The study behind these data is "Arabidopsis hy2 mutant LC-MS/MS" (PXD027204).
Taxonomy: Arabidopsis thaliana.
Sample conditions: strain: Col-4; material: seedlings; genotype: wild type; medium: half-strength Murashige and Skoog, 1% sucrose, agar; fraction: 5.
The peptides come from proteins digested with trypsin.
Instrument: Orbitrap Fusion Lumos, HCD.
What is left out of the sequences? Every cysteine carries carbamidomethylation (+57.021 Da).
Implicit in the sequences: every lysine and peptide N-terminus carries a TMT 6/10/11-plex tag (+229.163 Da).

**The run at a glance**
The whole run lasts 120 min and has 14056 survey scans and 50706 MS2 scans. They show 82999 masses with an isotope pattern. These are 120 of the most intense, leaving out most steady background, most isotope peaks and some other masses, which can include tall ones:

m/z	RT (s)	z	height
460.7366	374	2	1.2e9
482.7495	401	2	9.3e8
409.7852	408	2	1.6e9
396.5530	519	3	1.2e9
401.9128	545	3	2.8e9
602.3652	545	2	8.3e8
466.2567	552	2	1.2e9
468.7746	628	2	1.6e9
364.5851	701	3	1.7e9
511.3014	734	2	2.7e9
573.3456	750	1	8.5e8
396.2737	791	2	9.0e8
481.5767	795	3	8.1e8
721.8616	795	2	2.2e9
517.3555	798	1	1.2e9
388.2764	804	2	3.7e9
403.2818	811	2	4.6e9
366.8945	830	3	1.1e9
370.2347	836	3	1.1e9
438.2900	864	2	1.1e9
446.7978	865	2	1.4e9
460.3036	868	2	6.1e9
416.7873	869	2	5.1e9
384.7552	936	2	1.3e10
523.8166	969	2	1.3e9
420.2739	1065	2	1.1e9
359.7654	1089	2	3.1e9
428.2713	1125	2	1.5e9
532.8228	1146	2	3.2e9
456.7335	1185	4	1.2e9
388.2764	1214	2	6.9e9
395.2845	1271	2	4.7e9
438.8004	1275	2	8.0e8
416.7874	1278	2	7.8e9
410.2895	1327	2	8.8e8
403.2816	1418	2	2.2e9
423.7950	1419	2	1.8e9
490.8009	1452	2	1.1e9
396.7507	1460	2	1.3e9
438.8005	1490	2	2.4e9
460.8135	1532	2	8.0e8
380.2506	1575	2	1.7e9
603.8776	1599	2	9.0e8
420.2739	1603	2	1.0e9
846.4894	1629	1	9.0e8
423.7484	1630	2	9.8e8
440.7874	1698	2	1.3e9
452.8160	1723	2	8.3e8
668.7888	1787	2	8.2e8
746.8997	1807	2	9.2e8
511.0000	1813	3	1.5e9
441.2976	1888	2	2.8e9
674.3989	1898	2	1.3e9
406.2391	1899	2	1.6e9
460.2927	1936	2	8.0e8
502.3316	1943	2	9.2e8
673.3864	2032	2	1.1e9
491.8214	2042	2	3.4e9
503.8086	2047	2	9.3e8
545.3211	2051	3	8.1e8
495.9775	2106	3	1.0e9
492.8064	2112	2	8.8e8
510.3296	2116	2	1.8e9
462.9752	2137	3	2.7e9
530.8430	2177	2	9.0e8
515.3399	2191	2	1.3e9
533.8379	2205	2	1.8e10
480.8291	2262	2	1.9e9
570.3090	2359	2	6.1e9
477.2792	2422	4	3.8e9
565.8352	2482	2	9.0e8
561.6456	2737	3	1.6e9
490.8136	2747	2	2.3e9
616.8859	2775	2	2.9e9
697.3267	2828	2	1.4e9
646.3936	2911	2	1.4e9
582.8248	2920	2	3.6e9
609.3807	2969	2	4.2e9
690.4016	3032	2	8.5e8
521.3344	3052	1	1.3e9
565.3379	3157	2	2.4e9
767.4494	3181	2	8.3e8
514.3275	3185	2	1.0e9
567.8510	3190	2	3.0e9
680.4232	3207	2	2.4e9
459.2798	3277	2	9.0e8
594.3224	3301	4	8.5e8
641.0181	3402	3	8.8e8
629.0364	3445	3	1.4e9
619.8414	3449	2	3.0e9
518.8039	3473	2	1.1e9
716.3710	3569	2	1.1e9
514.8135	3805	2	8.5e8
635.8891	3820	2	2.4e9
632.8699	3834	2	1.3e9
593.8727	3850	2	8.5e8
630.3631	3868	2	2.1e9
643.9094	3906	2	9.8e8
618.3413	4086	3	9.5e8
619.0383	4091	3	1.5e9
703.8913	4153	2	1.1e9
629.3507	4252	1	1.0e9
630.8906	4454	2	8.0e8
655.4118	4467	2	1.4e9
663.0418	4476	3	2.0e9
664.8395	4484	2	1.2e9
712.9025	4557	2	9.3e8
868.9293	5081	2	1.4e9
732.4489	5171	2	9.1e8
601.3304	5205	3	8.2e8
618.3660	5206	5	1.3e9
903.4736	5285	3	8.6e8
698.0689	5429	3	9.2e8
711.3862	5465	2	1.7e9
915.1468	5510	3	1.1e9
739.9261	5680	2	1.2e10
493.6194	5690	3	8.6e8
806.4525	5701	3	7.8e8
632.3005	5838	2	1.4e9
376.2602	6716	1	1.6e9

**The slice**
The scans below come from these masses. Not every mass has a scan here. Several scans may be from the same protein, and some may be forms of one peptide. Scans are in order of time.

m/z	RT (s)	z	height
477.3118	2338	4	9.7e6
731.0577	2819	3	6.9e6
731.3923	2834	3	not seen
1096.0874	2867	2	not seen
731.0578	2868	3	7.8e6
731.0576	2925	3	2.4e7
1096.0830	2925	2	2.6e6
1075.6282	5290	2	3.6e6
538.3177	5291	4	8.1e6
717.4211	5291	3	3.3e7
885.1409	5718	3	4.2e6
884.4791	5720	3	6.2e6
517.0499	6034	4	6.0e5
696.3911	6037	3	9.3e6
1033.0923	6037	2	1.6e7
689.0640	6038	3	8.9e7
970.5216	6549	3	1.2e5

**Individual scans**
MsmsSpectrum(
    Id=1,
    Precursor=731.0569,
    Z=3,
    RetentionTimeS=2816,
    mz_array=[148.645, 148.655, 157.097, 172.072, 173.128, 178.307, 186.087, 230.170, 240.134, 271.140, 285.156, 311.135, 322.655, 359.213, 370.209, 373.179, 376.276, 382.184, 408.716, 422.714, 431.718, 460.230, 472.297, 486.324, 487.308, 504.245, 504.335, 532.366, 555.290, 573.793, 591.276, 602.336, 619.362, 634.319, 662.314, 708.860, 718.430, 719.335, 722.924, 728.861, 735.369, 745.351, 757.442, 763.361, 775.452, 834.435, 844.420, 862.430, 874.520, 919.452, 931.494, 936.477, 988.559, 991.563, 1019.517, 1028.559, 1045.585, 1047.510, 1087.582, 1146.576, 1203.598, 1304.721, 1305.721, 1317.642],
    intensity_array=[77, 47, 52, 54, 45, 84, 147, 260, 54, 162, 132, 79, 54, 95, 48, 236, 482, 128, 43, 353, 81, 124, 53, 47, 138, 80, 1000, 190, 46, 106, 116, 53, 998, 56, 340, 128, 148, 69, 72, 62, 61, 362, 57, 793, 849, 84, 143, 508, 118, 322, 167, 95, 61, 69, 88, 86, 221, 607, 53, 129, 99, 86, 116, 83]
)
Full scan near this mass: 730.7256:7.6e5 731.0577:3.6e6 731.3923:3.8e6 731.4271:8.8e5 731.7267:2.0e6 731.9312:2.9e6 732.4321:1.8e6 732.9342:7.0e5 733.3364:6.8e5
Best match: NCSATVGQVGNVGVN(deam)QK (very strong)
Protein: Large ribosomal subunit protein uL2cz/uL2cy (rpl2-A, P56791)
Ion assignments:
int. VG 157.097
int. GN 172.072
int. GQ 186.087
tag ion 230.170
int. VGN 271.140
int. VGQ 285.156
int. VGNV 370.209
y1+ 376.276
y2-H2O+ 486.324
y2-NH3+ 487.308
b2+ 504.245
y2+ 504.335
b3+ 591.276
y3-NH3+ 602.336
y3+ 619.362
a4+ 634.319
b4+ 662.314
y4+ 718.430
a5+ 735.369
b5-H2O+ 745.351
b5+ 763.361
y5+ 775.452
a6+ 834.435
b6-H2O+ 844.420
b6+ 862.430
y6+ 874.520
b7+ 919.452
y7+ 988.559
a8+ 1019.517
y8-NH3+ 1028.559
y8+ 1045.585
b8+ 1047.510
b9+ 1146.576
b10+ 1203.598
b11+ 1317.642

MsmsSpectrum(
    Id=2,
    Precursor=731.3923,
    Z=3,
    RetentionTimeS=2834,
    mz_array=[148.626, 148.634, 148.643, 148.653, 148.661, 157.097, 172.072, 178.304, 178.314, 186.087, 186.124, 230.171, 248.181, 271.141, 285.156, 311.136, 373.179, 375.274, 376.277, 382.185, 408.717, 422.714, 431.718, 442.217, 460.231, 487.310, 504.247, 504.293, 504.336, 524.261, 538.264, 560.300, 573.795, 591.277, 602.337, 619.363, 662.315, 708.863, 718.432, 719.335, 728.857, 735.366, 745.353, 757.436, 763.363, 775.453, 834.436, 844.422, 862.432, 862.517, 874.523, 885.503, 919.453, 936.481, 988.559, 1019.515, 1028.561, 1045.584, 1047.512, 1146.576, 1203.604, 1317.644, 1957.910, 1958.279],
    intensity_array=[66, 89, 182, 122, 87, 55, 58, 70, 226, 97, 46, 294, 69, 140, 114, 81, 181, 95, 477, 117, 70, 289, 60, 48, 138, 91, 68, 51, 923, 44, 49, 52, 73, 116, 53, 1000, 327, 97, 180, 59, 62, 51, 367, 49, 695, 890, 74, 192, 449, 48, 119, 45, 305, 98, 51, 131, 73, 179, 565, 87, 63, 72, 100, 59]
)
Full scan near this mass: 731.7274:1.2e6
Best match: NCSATVGQVGNVGVN(deam)QK with an M+1 precursor (strong)
Protein: Large ribosomal subunit protein uL2cz/uL2cy (rpl2-A, P56791)
Ion assignments:
int. VG 157.097
int. GN 172.072
int. GQ 186.087
tag ion 230.171
int. VGN 271.141
int. VGQ 285.156
y1+ 376.277
y2-NH3+ 487.310
b2+ 504.247
y2+ 504.336
b3+ 591.277
y3-NH3+ 602.337
y3+ 619.363
b4+ 662.315
y4+ 718.432
a5+ 735.366
b5-H2O+ 745.353
b5+ 763.363
y5+ 775.453
a6+ 834.436
b6-H2O+ 844.422
b6+ 862.432
y6+ 874.523
b7+ 919.453
y7+ 988.559
a8+ 1019.515
y8-NH3+ 1028.561
y8+ 1045.584
b8+ 1047.512
b9+ 1146.576
b10+ 1203.604
b11+ 1317.644

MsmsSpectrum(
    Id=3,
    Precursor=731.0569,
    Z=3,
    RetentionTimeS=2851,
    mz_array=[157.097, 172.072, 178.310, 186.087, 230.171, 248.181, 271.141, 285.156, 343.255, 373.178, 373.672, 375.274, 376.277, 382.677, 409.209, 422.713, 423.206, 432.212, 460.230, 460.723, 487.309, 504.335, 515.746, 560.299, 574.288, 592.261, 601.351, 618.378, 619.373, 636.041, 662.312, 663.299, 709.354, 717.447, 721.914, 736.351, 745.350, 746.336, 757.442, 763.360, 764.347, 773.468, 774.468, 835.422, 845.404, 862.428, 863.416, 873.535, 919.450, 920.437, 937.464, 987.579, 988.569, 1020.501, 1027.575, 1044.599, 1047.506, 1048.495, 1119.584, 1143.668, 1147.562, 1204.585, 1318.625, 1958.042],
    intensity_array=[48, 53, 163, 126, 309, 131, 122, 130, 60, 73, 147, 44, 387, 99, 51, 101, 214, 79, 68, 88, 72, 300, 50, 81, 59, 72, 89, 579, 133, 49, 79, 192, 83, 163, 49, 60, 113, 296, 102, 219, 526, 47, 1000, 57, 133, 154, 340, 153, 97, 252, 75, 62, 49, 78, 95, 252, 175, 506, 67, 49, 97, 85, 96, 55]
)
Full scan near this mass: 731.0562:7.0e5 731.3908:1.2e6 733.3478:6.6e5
Best match: N(deam)CSATVGQVGNVGVNQK (very strong)
Protein: Large ribosomal subunit protein uL2cz/uL2cy (rpl2-A, P56791)
Ion assignments:
int. VG 157.097
int. GN 172.072
int. GQ 186.087
tag ion 230.171
int. VGN 271.141
int. VGQ 285.156
y1+ 376.277
y2-NH3+ 487.309
y2+ 504.335
b3+ 592.261
y3-NH3+ 601.351
y3+ 618.378
b4+ 663.299
y4+ 717.447
a5+ 736.351
b5-H2O+ 746.336
y5-NH3+ 757.442
b5+ 764.347
y5+ 774.468
a6+ 835.422
b6-H2O+ 845.404
b6+ 863.416
y6+ 873.535
b7+ 920.437
y7+ 987.579
a8+ 1020.501
y8-NH3+ 1027.575
y8+ 1044.599
b8+ 1048.495
y9+ 1143.668
b9+ 1147.562
b10+ 1204.585
b11+ 1318.625

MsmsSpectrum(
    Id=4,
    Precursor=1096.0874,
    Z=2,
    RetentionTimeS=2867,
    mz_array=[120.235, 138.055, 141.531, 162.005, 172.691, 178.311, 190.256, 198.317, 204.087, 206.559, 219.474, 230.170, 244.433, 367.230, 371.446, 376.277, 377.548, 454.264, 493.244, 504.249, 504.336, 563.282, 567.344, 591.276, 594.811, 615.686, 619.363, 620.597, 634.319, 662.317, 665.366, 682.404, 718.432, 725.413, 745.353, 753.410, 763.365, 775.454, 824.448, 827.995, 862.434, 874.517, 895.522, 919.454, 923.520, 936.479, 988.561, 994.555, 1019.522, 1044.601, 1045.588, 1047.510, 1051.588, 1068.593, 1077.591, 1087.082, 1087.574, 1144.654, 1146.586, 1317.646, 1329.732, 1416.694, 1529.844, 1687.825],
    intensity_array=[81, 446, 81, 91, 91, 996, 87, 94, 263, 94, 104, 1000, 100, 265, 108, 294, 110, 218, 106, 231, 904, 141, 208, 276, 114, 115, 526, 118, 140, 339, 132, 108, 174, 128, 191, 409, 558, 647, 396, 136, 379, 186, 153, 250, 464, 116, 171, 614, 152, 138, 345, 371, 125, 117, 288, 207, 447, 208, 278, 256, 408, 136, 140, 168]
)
The same neutral mass as scan 1, at another charge. Shared peaks include scan 1's y1+, y2+, y3+, y4+, y5+, y6+, y7+ and y8+.
Best match: NCSATVGQVGNVGVN(deam)QK (very strong)
Protein: Large ribosomal subunit protein uL2cz/uL2cy (rpl2-A, P56791)
Ion assignments:
tag ion 230.170
y1+ 376.277
b2+ 504.249
y2+ 504.336
a3+ 563.282
b3+ 591.276
y3+ 619.363
a4+ 634.319
b4+ 662.317
y11++ 665.366
y4+ 718.432
b5-H2O+ 745.353
b5+ 763.365
y5+ 775.454
b6+ 862.434
y6+ 874.517
b7+ 919.454
y7+ 988.561
a8+ 1019.522
y8+ 1045.588
b8+ 1047.510
precursor-H2O++ 1087.082
precursor-NH3++ 1087.574
y9+ 1144.654
b9+ 1146.586
b11+ 1317.646
y11+ 1329.732
b12+ 1416.694
y13+ 1529.844
b15+ 1687.825

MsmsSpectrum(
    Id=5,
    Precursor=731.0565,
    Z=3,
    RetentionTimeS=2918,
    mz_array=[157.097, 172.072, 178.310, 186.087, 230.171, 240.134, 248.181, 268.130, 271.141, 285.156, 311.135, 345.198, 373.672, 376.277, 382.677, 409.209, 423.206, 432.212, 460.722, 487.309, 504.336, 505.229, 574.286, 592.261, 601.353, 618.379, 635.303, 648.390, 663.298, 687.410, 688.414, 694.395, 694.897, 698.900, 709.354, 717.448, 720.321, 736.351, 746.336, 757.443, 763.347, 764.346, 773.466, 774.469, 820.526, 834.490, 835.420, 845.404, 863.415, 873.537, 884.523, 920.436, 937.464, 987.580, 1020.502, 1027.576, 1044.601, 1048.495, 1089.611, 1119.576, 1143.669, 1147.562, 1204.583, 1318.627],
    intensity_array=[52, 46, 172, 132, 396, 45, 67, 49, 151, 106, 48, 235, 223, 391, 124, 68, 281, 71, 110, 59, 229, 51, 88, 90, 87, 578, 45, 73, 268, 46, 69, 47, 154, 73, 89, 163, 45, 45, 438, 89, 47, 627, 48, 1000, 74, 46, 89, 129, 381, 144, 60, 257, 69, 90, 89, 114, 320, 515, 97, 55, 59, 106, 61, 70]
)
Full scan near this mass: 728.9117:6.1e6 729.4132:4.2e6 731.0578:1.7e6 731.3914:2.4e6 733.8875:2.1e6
The same precursor as scan 3. The peaks in common include scan 3's y2+, y3+, y4+, y5+, y6+, y7+, y8+ and y9+.
Best match: N(deam)CSATVGQVGNVGVNQK (very strong)
Protein: Large ribosomal subunit protein uL2cz/uL2cy (rpl2-A, P56791)
Ion assignments:
int. VG 157.097
int. GN 172.072
int. GQ 186.087
tag ion 230.171
int. VGN 271.141
int. VGQ 285.156
b1+ 345.198
y1+ 376.277
y2-NH3+ 487.309
y2+ 504.336
b2+ 505.229
b3+ 592.261
y3-NH3+ 601.353
y3+ 618.379
a4+ 635.303
b4+ 663.298
y4+ 717.448
a5+ 736.351
b5-H2O+ 746.336
y5-NH3+ 757.443
b5+ 764.346
y5+ 774.469
a6+ 835.420
b6-H2O+ 845.404
b6+ 863.415
y6+ 873.537
b7+ 920.436
y7+ 987.580
a8+ 1020.502
y8-NH3+ 1027.576
y8+ 1044.601
b8+ 1048.495
a9+ 1119.576
y9+ 1143.669
b9+ 1147.562
b10+ 1204.583
b11+ 1318.627

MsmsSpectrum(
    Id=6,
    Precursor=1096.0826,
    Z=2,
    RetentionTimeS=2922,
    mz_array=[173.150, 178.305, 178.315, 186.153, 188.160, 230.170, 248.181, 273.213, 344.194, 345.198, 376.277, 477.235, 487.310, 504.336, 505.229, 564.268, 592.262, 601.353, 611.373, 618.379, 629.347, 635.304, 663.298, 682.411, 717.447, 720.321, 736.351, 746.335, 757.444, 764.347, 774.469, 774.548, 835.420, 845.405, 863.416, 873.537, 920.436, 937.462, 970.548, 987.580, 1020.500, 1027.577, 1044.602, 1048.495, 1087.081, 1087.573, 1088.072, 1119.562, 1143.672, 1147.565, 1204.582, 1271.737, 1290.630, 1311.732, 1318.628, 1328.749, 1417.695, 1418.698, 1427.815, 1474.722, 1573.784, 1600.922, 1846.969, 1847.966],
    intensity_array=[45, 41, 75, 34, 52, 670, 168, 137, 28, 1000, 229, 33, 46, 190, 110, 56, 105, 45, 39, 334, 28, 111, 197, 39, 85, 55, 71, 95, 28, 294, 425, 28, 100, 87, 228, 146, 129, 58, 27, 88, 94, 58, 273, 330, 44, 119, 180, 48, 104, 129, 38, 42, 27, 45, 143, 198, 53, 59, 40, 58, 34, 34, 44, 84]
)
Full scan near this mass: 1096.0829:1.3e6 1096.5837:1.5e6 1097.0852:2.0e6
Same neutral mass as scan 3, in a different charge state. Shared peaks include scan 3's y2+, y3+, y4+, y5+, y6+, y7+, y8+ and y9+.
Best match: N(deam)CSATVGQVGNVGVNQK (very strong)
Protein: Large ribosomal subunit protein uL2cz/uL2cy (rpl2-A, P56791)
Ion assignments:
tag ion 230.170
b1+ 345.198
y1+ 376.277
a2+ 477.235
y2-NH3+ 487.310
y2+ 504.336
b2+ 505.229
a3+ 564.268
b3+ 592.262
y3-NH3+ 601.353
y3+ 618.379
a4+ 635.304
b4+ 663.298
y4+ 717.447
a5+ 736.351
b5-H2O+ 746.335
y5-NH3+ 757.444
b5+ 764.347
y5+ 774.469
a6+ 835.420
b6-H2O+ 845.405
b6+ 863.416
y6+ 873.537
b7+ 920.436
y7-NH3+ 970.548
y7+ 987.580
a8+ 1020.500
y8-NH3+ 1027.577
y8+ 1044.602
b8+ 1048.495
precursor-H2O++ 1087.081
precursor-NH3++ 1087.573
precursor-NH3++ isotope 1088.072
a9+ 1119.562
y9+ 1143.672
b9+ 1147.565
b10+ 1204.582
y10+ 1271.737
a11+ 1290.630
y11-NH3+ 1311.732
b11+ 1318.628
y11+ 1328.749
b12+ 1417.695
b12+ isotope 1418.698
y12+ 1427.815
b13+ 1474.722
b14+ 1573.784
y16+ 1846.969
y16+ isotope 1847.966

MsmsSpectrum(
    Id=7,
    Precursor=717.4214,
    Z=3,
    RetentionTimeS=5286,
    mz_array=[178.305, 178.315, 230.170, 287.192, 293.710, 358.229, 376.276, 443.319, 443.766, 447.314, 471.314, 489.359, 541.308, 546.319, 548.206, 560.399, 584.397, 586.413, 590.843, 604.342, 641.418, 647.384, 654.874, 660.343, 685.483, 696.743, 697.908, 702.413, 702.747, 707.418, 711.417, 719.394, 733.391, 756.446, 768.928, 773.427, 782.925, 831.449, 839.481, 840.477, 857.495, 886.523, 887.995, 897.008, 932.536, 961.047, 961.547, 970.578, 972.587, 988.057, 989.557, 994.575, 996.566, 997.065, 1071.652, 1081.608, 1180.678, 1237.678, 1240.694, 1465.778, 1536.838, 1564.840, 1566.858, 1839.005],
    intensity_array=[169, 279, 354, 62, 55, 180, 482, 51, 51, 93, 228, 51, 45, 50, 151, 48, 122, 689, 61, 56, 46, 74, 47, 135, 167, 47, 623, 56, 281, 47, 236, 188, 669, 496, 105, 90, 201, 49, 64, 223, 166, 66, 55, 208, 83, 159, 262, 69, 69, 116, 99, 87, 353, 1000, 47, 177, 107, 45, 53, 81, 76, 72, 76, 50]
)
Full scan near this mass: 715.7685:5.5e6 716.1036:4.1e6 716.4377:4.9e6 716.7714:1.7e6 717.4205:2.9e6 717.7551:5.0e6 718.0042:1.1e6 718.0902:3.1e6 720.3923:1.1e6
Best match: GAIIGDTIVSGTEVPIK with a sodium ion in place of a proton (+21.982 Da); the site is not settled (strong)
Protein: Large ribosomal subunit protein uL2cz/uL2cy (rpl2-A, P56791)
Ion assignments:
tag ion 230.170
b1+ 287.192
y3++ 293.710
b2+ 358.229
y1+ 376.276
a3+ 443.319
b3+ 471.314
y2+ 489.359
y8++ 541.308
b4+ 584.397
y3+ 586.413
y9++ 590.843
b5+ 641.418
y10++ 647.384
y4+ 685.483
y11++ 697.908
precursor-H2O+++ 711.417
b6+ 756.446
b7-H2O+ 839.481
y14++ 840.477
b7+ 857.495
y15++ 897.008
y16++ 932.536
b8+ 970.578
y7+ 994.575
y8+ 1081.608
y9+ 1180.678
b13+ 1465.778
a14+ 1536.838
b14+ 1564.840
y13+ 1566.858

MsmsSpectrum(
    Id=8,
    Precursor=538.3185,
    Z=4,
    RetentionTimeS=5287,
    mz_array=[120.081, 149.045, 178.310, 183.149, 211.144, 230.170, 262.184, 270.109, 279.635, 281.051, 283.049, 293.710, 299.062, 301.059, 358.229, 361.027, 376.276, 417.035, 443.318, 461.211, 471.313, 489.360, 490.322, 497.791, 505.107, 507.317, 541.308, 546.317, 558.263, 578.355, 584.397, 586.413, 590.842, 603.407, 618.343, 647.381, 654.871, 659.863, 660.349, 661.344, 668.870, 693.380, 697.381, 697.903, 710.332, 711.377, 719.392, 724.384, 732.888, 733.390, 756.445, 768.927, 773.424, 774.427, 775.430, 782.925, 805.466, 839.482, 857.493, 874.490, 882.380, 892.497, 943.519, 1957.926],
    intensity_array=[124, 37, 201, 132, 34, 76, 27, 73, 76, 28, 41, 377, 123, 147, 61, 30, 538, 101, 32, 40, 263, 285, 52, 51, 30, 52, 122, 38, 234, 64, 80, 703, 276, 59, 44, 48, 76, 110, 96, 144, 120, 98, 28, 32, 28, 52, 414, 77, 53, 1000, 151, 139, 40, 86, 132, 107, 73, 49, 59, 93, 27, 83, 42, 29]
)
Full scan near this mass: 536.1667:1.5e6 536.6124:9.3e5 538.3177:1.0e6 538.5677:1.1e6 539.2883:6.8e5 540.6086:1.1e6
Same neutral mass as scan 7, in a different charge state and at about the same time. Shared peaks include that scan's y1+, y2+, y3+, y3++, y8++, y9++, y10++ and y11++.
Best match: GAIIGDTIVSGTEVPIK plus a sodium ion in place of a proton (+21.982 Da), site not determined (strong)
Protein: Large ribosomal subunit protein uL2cz/uL2cy (rpl2-A, P56791)
Ion assignments:
int. PI-CO 183.149
int. PI 211.144
tag ion 230.170
y3++ 293.710
b2+ 358.229
y1+ 376.276
a3+ 443.318
b3+ 471.313
y2+ 489.360
y7++ 497.791
y8++ 541.308
b4+ 584.397
y3+ 586.413
y9++ 590.842
y10++ 647.381
y11++ 697.903
b6+ 756.445
b7-H2O+ 839.482
b7+ 857.493

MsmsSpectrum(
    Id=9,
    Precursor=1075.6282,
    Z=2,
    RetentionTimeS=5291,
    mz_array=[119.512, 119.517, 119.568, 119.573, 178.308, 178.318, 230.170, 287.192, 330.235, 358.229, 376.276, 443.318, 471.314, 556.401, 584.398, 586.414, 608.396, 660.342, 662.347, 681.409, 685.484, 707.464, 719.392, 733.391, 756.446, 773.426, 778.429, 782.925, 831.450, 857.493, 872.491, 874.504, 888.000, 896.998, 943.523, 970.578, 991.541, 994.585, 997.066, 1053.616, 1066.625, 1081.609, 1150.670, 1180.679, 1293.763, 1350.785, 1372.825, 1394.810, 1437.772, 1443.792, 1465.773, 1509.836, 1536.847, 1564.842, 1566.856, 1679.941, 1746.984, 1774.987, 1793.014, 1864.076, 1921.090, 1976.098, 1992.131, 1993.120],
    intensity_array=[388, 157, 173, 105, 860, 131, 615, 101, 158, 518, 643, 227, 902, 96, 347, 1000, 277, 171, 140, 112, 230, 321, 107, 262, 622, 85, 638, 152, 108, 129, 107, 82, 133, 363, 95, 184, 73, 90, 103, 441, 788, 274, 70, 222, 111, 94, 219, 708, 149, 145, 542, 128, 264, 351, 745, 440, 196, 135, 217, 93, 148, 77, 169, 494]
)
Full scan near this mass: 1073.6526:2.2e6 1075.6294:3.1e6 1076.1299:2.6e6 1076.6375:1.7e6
Same neutral mass as scan 7, in a different charge state and at about the same time. Shared peaks include scan 7's b14+, y1+, y3+, y4+, y7+, y8+, y9+ and y13+.
Best match: GAIIGDTIVSGTEVPIK + a sodium ion in place of a proton (+21.982 Da) (site open) (strong)
Protein: Large ribosomal subunit protein uL2cz/uL2cy (rpl2-A, P56791)
Ion assignments:
tag ion 230.170
b1+ 287.192
a2+ 330.235
b2+ 358.229
y1+ 376.276
a3+ 443.318
b3+ 471.314
a4+ 556.401
b4+ 584.398
y3+ 586.414
y4+ 685.484
b6+ 756.446
b7+ 857.493
b8+ 970.578
y7+ 994.585
precursor-H2O++ 1066.625
y8+ 1081.609
y9+ 1180.679
y10+ 1293.763
y11+ 1394.810
a13+ 1437.772
b13+ 1465.773
y12+ 1509.836
a14+ 1536.847
b14+ 1564.842
y13+ 1566.856
y14+ 1679.941
a16+ 1746.984
b16+ 1774.987
y15+ 1793.014
y16+ 1864.076

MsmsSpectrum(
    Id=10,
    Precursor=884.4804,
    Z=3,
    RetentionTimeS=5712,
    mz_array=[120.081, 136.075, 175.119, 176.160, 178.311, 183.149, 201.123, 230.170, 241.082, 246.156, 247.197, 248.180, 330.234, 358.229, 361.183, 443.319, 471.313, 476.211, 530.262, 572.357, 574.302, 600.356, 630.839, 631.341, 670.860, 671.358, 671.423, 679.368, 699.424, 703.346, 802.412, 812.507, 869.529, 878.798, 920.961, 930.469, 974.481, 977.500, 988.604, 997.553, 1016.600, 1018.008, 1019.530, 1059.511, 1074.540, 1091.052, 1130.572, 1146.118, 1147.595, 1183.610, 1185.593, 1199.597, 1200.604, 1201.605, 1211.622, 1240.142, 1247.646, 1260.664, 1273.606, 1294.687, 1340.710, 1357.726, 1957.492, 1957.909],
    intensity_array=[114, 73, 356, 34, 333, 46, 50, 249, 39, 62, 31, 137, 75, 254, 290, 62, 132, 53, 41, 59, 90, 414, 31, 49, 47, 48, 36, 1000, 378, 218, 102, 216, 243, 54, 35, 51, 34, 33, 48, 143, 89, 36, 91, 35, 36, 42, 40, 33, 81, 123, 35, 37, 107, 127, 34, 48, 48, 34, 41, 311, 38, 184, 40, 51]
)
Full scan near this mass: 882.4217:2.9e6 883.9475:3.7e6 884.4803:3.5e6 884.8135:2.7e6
Best match: QIEVLGFYDPLQGKEDADR (strong)
Protein: Small ribosomal subunit protein bS16cy (RPS16-1, O65686)
Ion assignments:
imm(F) 120.081
imm(Y) 136.075
y1+ 175.119
tag ion 230.170
a1+ 330.234
b1+ 358.229
y3+ 361.183
a2+ 443.319
b2+ 471.313
y4+ 476.211
a3+ 572.357
y8++ 574.302
b3+ 600.356
y9++ 630.839
y10-NH3++ 670.860
y10-NH3++ isotope 671.358
y10++ 679.368
b4+ 699.424
b5+ 812.507
b6+ 869.529
precursor-NH3+++ 878.798
a7+ 988.604
b7+ 1016.600
y7+ 1019.530
y17++ 1091.052
y8-NH3+ 1130.572
b16++ 1146.118
y8+ 1147.595
y9+ 1260.664
b9+ 1294.687
y10-NH3+ 1340.710
y10+ 1357.726

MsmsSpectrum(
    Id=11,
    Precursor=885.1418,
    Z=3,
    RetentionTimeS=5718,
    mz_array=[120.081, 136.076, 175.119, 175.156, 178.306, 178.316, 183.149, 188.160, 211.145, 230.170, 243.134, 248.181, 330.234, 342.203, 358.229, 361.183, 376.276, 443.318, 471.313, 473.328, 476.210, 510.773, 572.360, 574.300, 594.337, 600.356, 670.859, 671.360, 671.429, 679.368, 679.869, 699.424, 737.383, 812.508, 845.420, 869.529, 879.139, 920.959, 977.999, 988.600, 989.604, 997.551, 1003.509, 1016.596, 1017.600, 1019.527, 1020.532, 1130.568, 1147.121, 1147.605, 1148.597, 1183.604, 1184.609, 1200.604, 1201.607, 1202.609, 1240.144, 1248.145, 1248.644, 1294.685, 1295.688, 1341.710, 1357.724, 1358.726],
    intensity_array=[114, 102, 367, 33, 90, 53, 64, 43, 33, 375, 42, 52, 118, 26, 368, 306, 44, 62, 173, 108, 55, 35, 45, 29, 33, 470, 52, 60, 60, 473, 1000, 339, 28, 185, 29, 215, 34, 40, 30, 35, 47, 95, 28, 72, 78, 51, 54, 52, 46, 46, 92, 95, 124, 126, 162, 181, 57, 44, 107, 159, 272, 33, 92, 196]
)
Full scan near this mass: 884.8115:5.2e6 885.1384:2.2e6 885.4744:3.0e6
Best match: QIEVLGFYDPLQGKEDADR with an M+2 precursor (very strong)
Protein: Small ribosomal subunit protein bS16cy (RPS16-1, O65686)
Ion assignments:
imm(F) 120.081
imm(Y) 136.076
y1+ 175.119
int. PL-CO 183.149
int. PL 211.145
tag ion 230.170
int. IE 243.134
a1+ 330.234
int. IEV 342.203
b1+ 358.229
y3+ 361.183
a2+ 443.318
b2+ 471.313
y4+ 476.210
a3+ 572.360
y8++ 574.300
b3+ 600.356
y10-NH3++ 670.859
y10-NH3++ isotope 671.360
a4+ 671.429
y10++ 679.368
y10++ isotope 679.869
b4+ 699.424
b5+ 812.508
b6+ 869.529
a7+ 988.600
a7+ isotope 989.604
b7+ 1016.596
b7+ isotope 1017.600
y7+ 1019.527
y7+ isotope 1020.532
y8-NH3+ 1130.568
b9+ 1294.685
b9+ isotope 1295.688
y10+ 1357.724
y10+ isotope 1358.726

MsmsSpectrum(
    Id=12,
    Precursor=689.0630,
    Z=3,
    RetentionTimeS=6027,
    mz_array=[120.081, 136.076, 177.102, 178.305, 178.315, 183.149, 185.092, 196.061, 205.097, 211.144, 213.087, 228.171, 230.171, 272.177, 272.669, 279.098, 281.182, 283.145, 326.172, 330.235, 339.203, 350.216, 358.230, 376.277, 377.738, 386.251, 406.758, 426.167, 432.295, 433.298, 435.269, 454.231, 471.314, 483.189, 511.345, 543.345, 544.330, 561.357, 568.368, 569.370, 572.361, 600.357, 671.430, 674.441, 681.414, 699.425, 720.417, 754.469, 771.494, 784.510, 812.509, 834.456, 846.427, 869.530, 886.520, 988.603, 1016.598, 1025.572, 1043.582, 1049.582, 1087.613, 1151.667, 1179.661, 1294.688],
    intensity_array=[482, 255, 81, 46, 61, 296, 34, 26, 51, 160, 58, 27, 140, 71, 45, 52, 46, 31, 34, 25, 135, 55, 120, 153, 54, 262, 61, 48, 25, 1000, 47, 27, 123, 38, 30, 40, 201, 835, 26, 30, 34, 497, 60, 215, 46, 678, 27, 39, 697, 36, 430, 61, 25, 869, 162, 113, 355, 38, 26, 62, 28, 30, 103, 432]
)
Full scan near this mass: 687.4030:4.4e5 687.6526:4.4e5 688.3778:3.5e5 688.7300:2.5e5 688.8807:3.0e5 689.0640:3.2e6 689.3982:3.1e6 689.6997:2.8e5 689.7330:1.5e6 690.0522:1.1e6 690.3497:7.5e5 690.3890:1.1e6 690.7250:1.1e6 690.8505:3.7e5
Relative to scan 10, the neutral mass is about 586.25 Da lighter. The peaks in common include scan 10's b1+, b2+, b3+, b4+, b5+, b6+, b7+ and b9+. Moved by the same mass, divided by the ion's charge: scan 10's y8+ to 561.357 (y3+ here), y8++ to 281.182 (y3++ here), y10++ to 386.251 (y5++ here).
Best match: QIEVLGFYDPLQGK (very strong)
Protein: Small ribosomal subunit protein bS16cy (RPS16-1, O65686)
Ion assignments:
imm(F) 120.081
imm(Y) 136.076
int. GF-CO 177.102
int. PL-CO 183.149
int. DP-CO 185.092
int. GF 205.097
int. PL 211.144
int. DP 213.087
tag ion 230.171
y3-NH3++ 272.669
int. YD 279.098
y3++ 281.182
int. DPL 326.172
a1+ 330.235
int. PLQ 339.203
b1+ 358.230
y1+ 376.277
y5-NH3++ 377.738
y5++ 386.251
int. FYD 426.167
y2+ 433.298
int. DPLQ 454.231
b2+ 471.314
int. GFYD 483.189
y3-H2O+ 543.345
y3-NH3+ 544.330
y3+ 561.357
a3+ 572.361
b3+ 600.357
a4+ 671.430
y4+ 674.441
b4-H2O+ 681.414
b4+ 699.425
y5-NH3+ 754.469
y5+ 771.494
a5+ 784.510
b5+ 812.509
b6+ 869.530
y6+ 886.520
a7+ 988.603
b7+ 1016.598
y7+ 1049.582
a8+ 1151.667
b8+ 1179.661
b9+ 1294.688

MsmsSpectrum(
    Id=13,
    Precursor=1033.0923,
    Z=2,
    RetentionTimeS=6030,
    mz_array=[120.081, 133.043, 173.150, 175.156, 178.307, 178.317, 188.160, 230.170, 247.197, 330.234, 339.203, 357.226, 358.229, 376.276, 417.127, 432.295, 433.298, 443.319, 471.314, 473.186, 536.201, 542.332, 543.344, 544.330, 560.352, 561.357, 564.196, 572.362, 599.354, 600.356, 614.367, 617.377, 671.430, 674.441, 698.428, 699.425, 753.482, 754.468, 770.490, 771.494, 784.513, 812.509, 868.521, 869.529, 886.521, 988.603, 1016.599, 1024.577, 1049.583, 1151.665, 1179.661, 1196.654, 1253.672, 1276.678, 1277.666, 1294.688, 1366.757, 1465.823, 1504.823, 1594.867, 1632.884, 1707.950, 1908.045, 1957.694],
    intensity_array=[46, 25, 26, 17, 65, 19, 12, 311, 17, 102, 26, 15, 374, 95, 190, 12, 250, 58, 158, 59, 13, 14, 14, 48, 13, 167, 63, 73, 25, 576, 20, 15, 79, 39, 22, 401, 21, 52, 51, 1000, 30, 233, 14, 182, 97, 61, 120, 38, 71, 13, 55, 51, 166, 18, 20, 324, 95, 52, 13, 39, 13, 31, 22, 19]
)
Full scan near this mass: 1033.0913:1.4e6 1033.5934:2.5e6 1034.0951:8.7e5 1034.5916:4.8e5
The same neutral mass as scan 12, at another charge and at about the same time. Recurring here: that scan's b9+, y1+, y2+, y3+, y4+, y5+, y6+ and y7+.
Best match: QIEVLGFYDPLQGK (very strong)
Protein: Small ribosomal subunit protein bS16cy (RPS16-1, O65686)
Ion assignments:
imm(F) 120.081
tag ion 230.170
a1+ 330.234
int. PLQ 339.203
b1+ 358.229
y1+ 376.276
y2+ 433.298
a2+ 443.319
b2+ 471.314
y3-H2O+ 543.344
y3-NH3+ 544.330
y3+ 561.357
a3+ 572.362
b3+ 600.356
a4+ 671.430
y4+ 674.441
b4+ 699.425
y5-NH3+ 754.468
y5+ 771.494
a5+ 784.513
b5+ 812.509
b6+ 869.529
y6+ 886.521
a7+ 988.603
b7+ 1016.599
precursor-NH3++ 1024.577
y7+ 1049.583
a8+ 1151.665
b8+ 1179.661
y8+ 1196.654
y9+ 1253.672
b9-H2O+ 1276.678
b9-NH3+ 1277.666
b9+ 1294.688
y10+ 1366.757
y11+ 1465.823
b11+ 1504.823
y12+ 1594.867
b12+ 1632.884
y13+ 1707.950

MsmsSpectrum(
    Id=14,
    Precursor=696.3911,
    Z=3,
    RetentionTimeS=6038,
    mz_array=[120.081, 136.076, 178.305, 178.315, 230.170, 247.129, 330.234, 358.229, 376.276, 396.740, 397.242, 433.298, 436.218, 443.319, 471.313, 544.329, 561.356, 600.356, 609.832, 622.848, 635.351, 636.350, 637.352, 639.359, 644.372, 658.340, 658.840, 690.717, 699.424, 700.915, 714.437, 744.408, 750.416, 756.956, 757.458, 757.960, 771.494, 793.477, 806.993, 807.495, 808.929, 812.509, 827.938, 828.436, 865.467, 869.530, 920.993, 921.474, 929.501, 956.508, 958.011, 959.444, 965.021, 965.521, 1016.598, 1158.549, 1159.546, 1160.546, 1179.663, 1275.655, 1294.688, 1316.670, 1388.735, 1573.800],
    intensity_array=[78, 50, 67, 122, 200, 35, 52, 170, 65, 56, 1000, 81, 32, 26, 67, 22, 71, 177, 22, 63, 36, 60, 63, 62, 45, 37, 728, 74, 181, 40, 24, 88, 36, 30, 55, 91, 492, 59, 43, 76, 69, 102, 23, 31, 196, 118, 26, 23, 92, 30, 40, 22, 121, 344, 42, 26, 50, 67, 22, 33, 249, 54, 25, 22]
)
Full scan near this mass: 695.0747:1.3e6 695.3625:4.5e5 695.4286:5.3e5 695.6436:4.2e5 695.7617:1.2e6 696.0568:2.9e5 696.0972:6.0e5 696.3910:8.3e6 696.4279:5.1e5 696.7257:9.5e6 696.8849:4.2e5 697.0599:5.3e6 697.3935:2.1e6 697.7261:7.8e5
Against scan 13, the neutral mass is about 21.98 Da heavier. The peaks in common include scan 13's b5+, b6+, b7+, b8+, y1+, y2+, y3+ and y5+. Shifted by that mass: that scan's b9+ to 1316.670, y9+ to 1275.655, y10+ to 1388.735.
Best match: QIEVLGFYDPLQGK with a sodium ion in place of a proton (+21.982 Da) (unlocalised) (strong)
Protein: Small ribosomal subunit protein bS16cy (RPS16-1, O65686)
Ion assignments:
imm(F) 120.081
imm(Y) 136.076
tag ion 230.170
a1+ 330.234
b1+ 358.229
y1+ 376.276
y2+ 433.298
a2+ 443.319
b2+ 471.313
y3-NH3+ 544.329
y3+ 561.356
b3+ 600.356
precursor-NH3+++ 690.717
b4+ 699.424
y11++ 744.408
y5+ 771.494
y12++ 808.929
b5+ 812.509
y13++ 865.467
b6+ 869.530
b7+ 1016.598
b8+ 1179.663
y9+ 1275.655
b9+ 1316.670
y10+ 1388.735

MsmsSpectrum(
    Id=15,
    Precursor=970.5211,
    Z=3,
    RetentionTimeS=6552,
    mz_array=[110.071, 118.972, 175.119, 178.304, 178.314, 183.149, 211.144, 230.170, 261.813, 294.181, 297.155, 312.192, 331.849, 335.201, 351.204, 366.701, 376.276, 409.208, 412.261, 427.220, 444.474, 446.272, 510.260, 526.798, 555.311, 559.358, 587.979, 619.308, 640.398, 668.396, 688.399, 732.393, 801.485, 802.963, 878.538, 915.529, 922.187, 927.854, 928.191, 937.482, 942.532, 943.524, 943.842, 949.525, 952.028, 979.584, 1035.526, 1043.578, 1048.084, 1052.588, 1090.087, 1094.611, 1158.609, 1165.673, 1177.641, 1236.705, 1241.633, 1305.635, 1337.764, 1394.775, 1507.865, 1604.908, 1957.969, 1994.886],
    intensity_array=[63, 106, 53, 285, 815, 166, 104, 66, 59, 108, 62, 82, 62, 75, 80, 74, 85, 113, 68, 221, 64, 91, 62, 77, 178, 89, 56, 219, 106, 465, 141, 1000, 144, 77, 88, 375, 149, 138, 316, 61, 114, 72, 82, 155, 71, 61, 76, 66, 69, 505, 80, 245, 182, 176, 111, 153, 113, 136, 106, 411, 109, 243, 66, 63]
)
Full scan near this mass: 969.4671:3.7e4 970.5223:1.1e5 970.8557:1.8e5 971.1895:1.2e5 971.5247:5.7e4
Best match: M(ox)GNALPLTDM(ox)PLGTAIHNIEITLGR (very strong)
Protein: Large ribosomal subunit protein uL2cz/uL2cy (rpl2-A, P56791)
Ion assignments:
imm(H) 110.071
y1+ 175.119
int. LP-CO 183.149
int. LP 211.144
tag ion 230.170
int. PLT-H2O 294.181
int. PLT 312.192
int. PLTD 427.220
y4+ 446.272
y9++ 526.798
b4-CH4SO+ 555.311
y5+ 559.358
b4+ 619.308
b5-CH4SO+ 668.396
y6+ 688.399
b5+ 732.393
y7+ 801.485
y15++ 802.963
b7-CH4SO+ 878.538
y8+ 915.529
b7+ 942.532
b8-CH4SO+ 979.584
b8+ 1043.578
y9+ 1052.588
b9-CH4SO+ 1094.611
b9+ 1158.609
y10+ 1165.673
y11+ 1236.705
b10+ 1305.635
y12+ 1337.764
y13+ 1394.775
y14+ 1507.865
y15+ 1604.908

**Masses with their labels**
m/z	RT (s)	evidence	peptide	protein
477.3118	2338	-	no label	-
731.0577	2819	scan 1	NCSATVGQVGNVGVN(deam)QK	rpl2-A
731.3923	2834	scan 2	NCSATVGQVGNVGVN(deam)QK with an M+1 precursor	rpl2-A
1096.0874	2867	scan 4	NCSATVGQVGNVGVN(deam)QK	rpl2-A
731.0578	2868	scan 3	N(deam)CSATVGQVGNVGVNQK	rpl2-A
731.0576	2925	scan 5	N(deam)CSATVGQVGNVGVNQK	rpl2-A
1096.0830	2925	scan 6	N(deam)CSATVGQVGNVGVNQK	rpl2-A
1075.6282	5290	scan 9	GAIIGDTIVSGTEVPIK with a sodium ion in place of a proton (+21.982 Da) (unlocalised)	rpl2-A
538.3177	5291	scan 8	GAIIGDTIVSGTEVPIK and a sodium ion in place of a proton (+21.982 Da), position not fixed by the fragments	rpl2-A
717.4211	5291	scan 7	GAIIGDTIVSGTEVPIK + a sodium ion in place of a proton (+21.982 Da) (site open)	rpl2-A
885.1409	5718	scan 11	QIEVLGFYDPLQGKEDADR with an M+2 precursor	RPS16-1
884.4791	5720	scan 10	QIEVLGFYDPLQGKEDADR	RPS16-1
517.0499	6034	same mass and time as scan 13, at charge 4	QIEVLGFYDPLQGK	RPS16-1
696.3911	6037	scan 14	QIEVLGFYDPLQGK with a sodium ion in place of a proton (+21.982 Da) (unlocalised)	RPS16-1
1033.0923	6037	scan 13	QIEVLGFYDPLQGK	RPS16-1
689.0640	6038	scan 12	QIEVLGFYDPLQGK	RPS16-1
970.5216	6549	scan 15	M(ox)GNALPLTDM(ox)PLGTAIHNIEITLGR	rpl2-A

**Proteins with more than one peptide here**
- Scans 1, 2, 3, 4, 5, 6, 7, 8, 9 and 15: 3 peptides of Large ribosomal subunit protein uL2cz/uL2cy (rpl2-A, P56791). These scans cover residues 107-148 and 185-201 of its 274 residues.
- Scans 10, 11, 12, 13 and 14: 2 peptides of Small ribosomal subunit protein bS16cy (RPS16-1, O65686). These scans cover residues 33-51 of its 113 residues.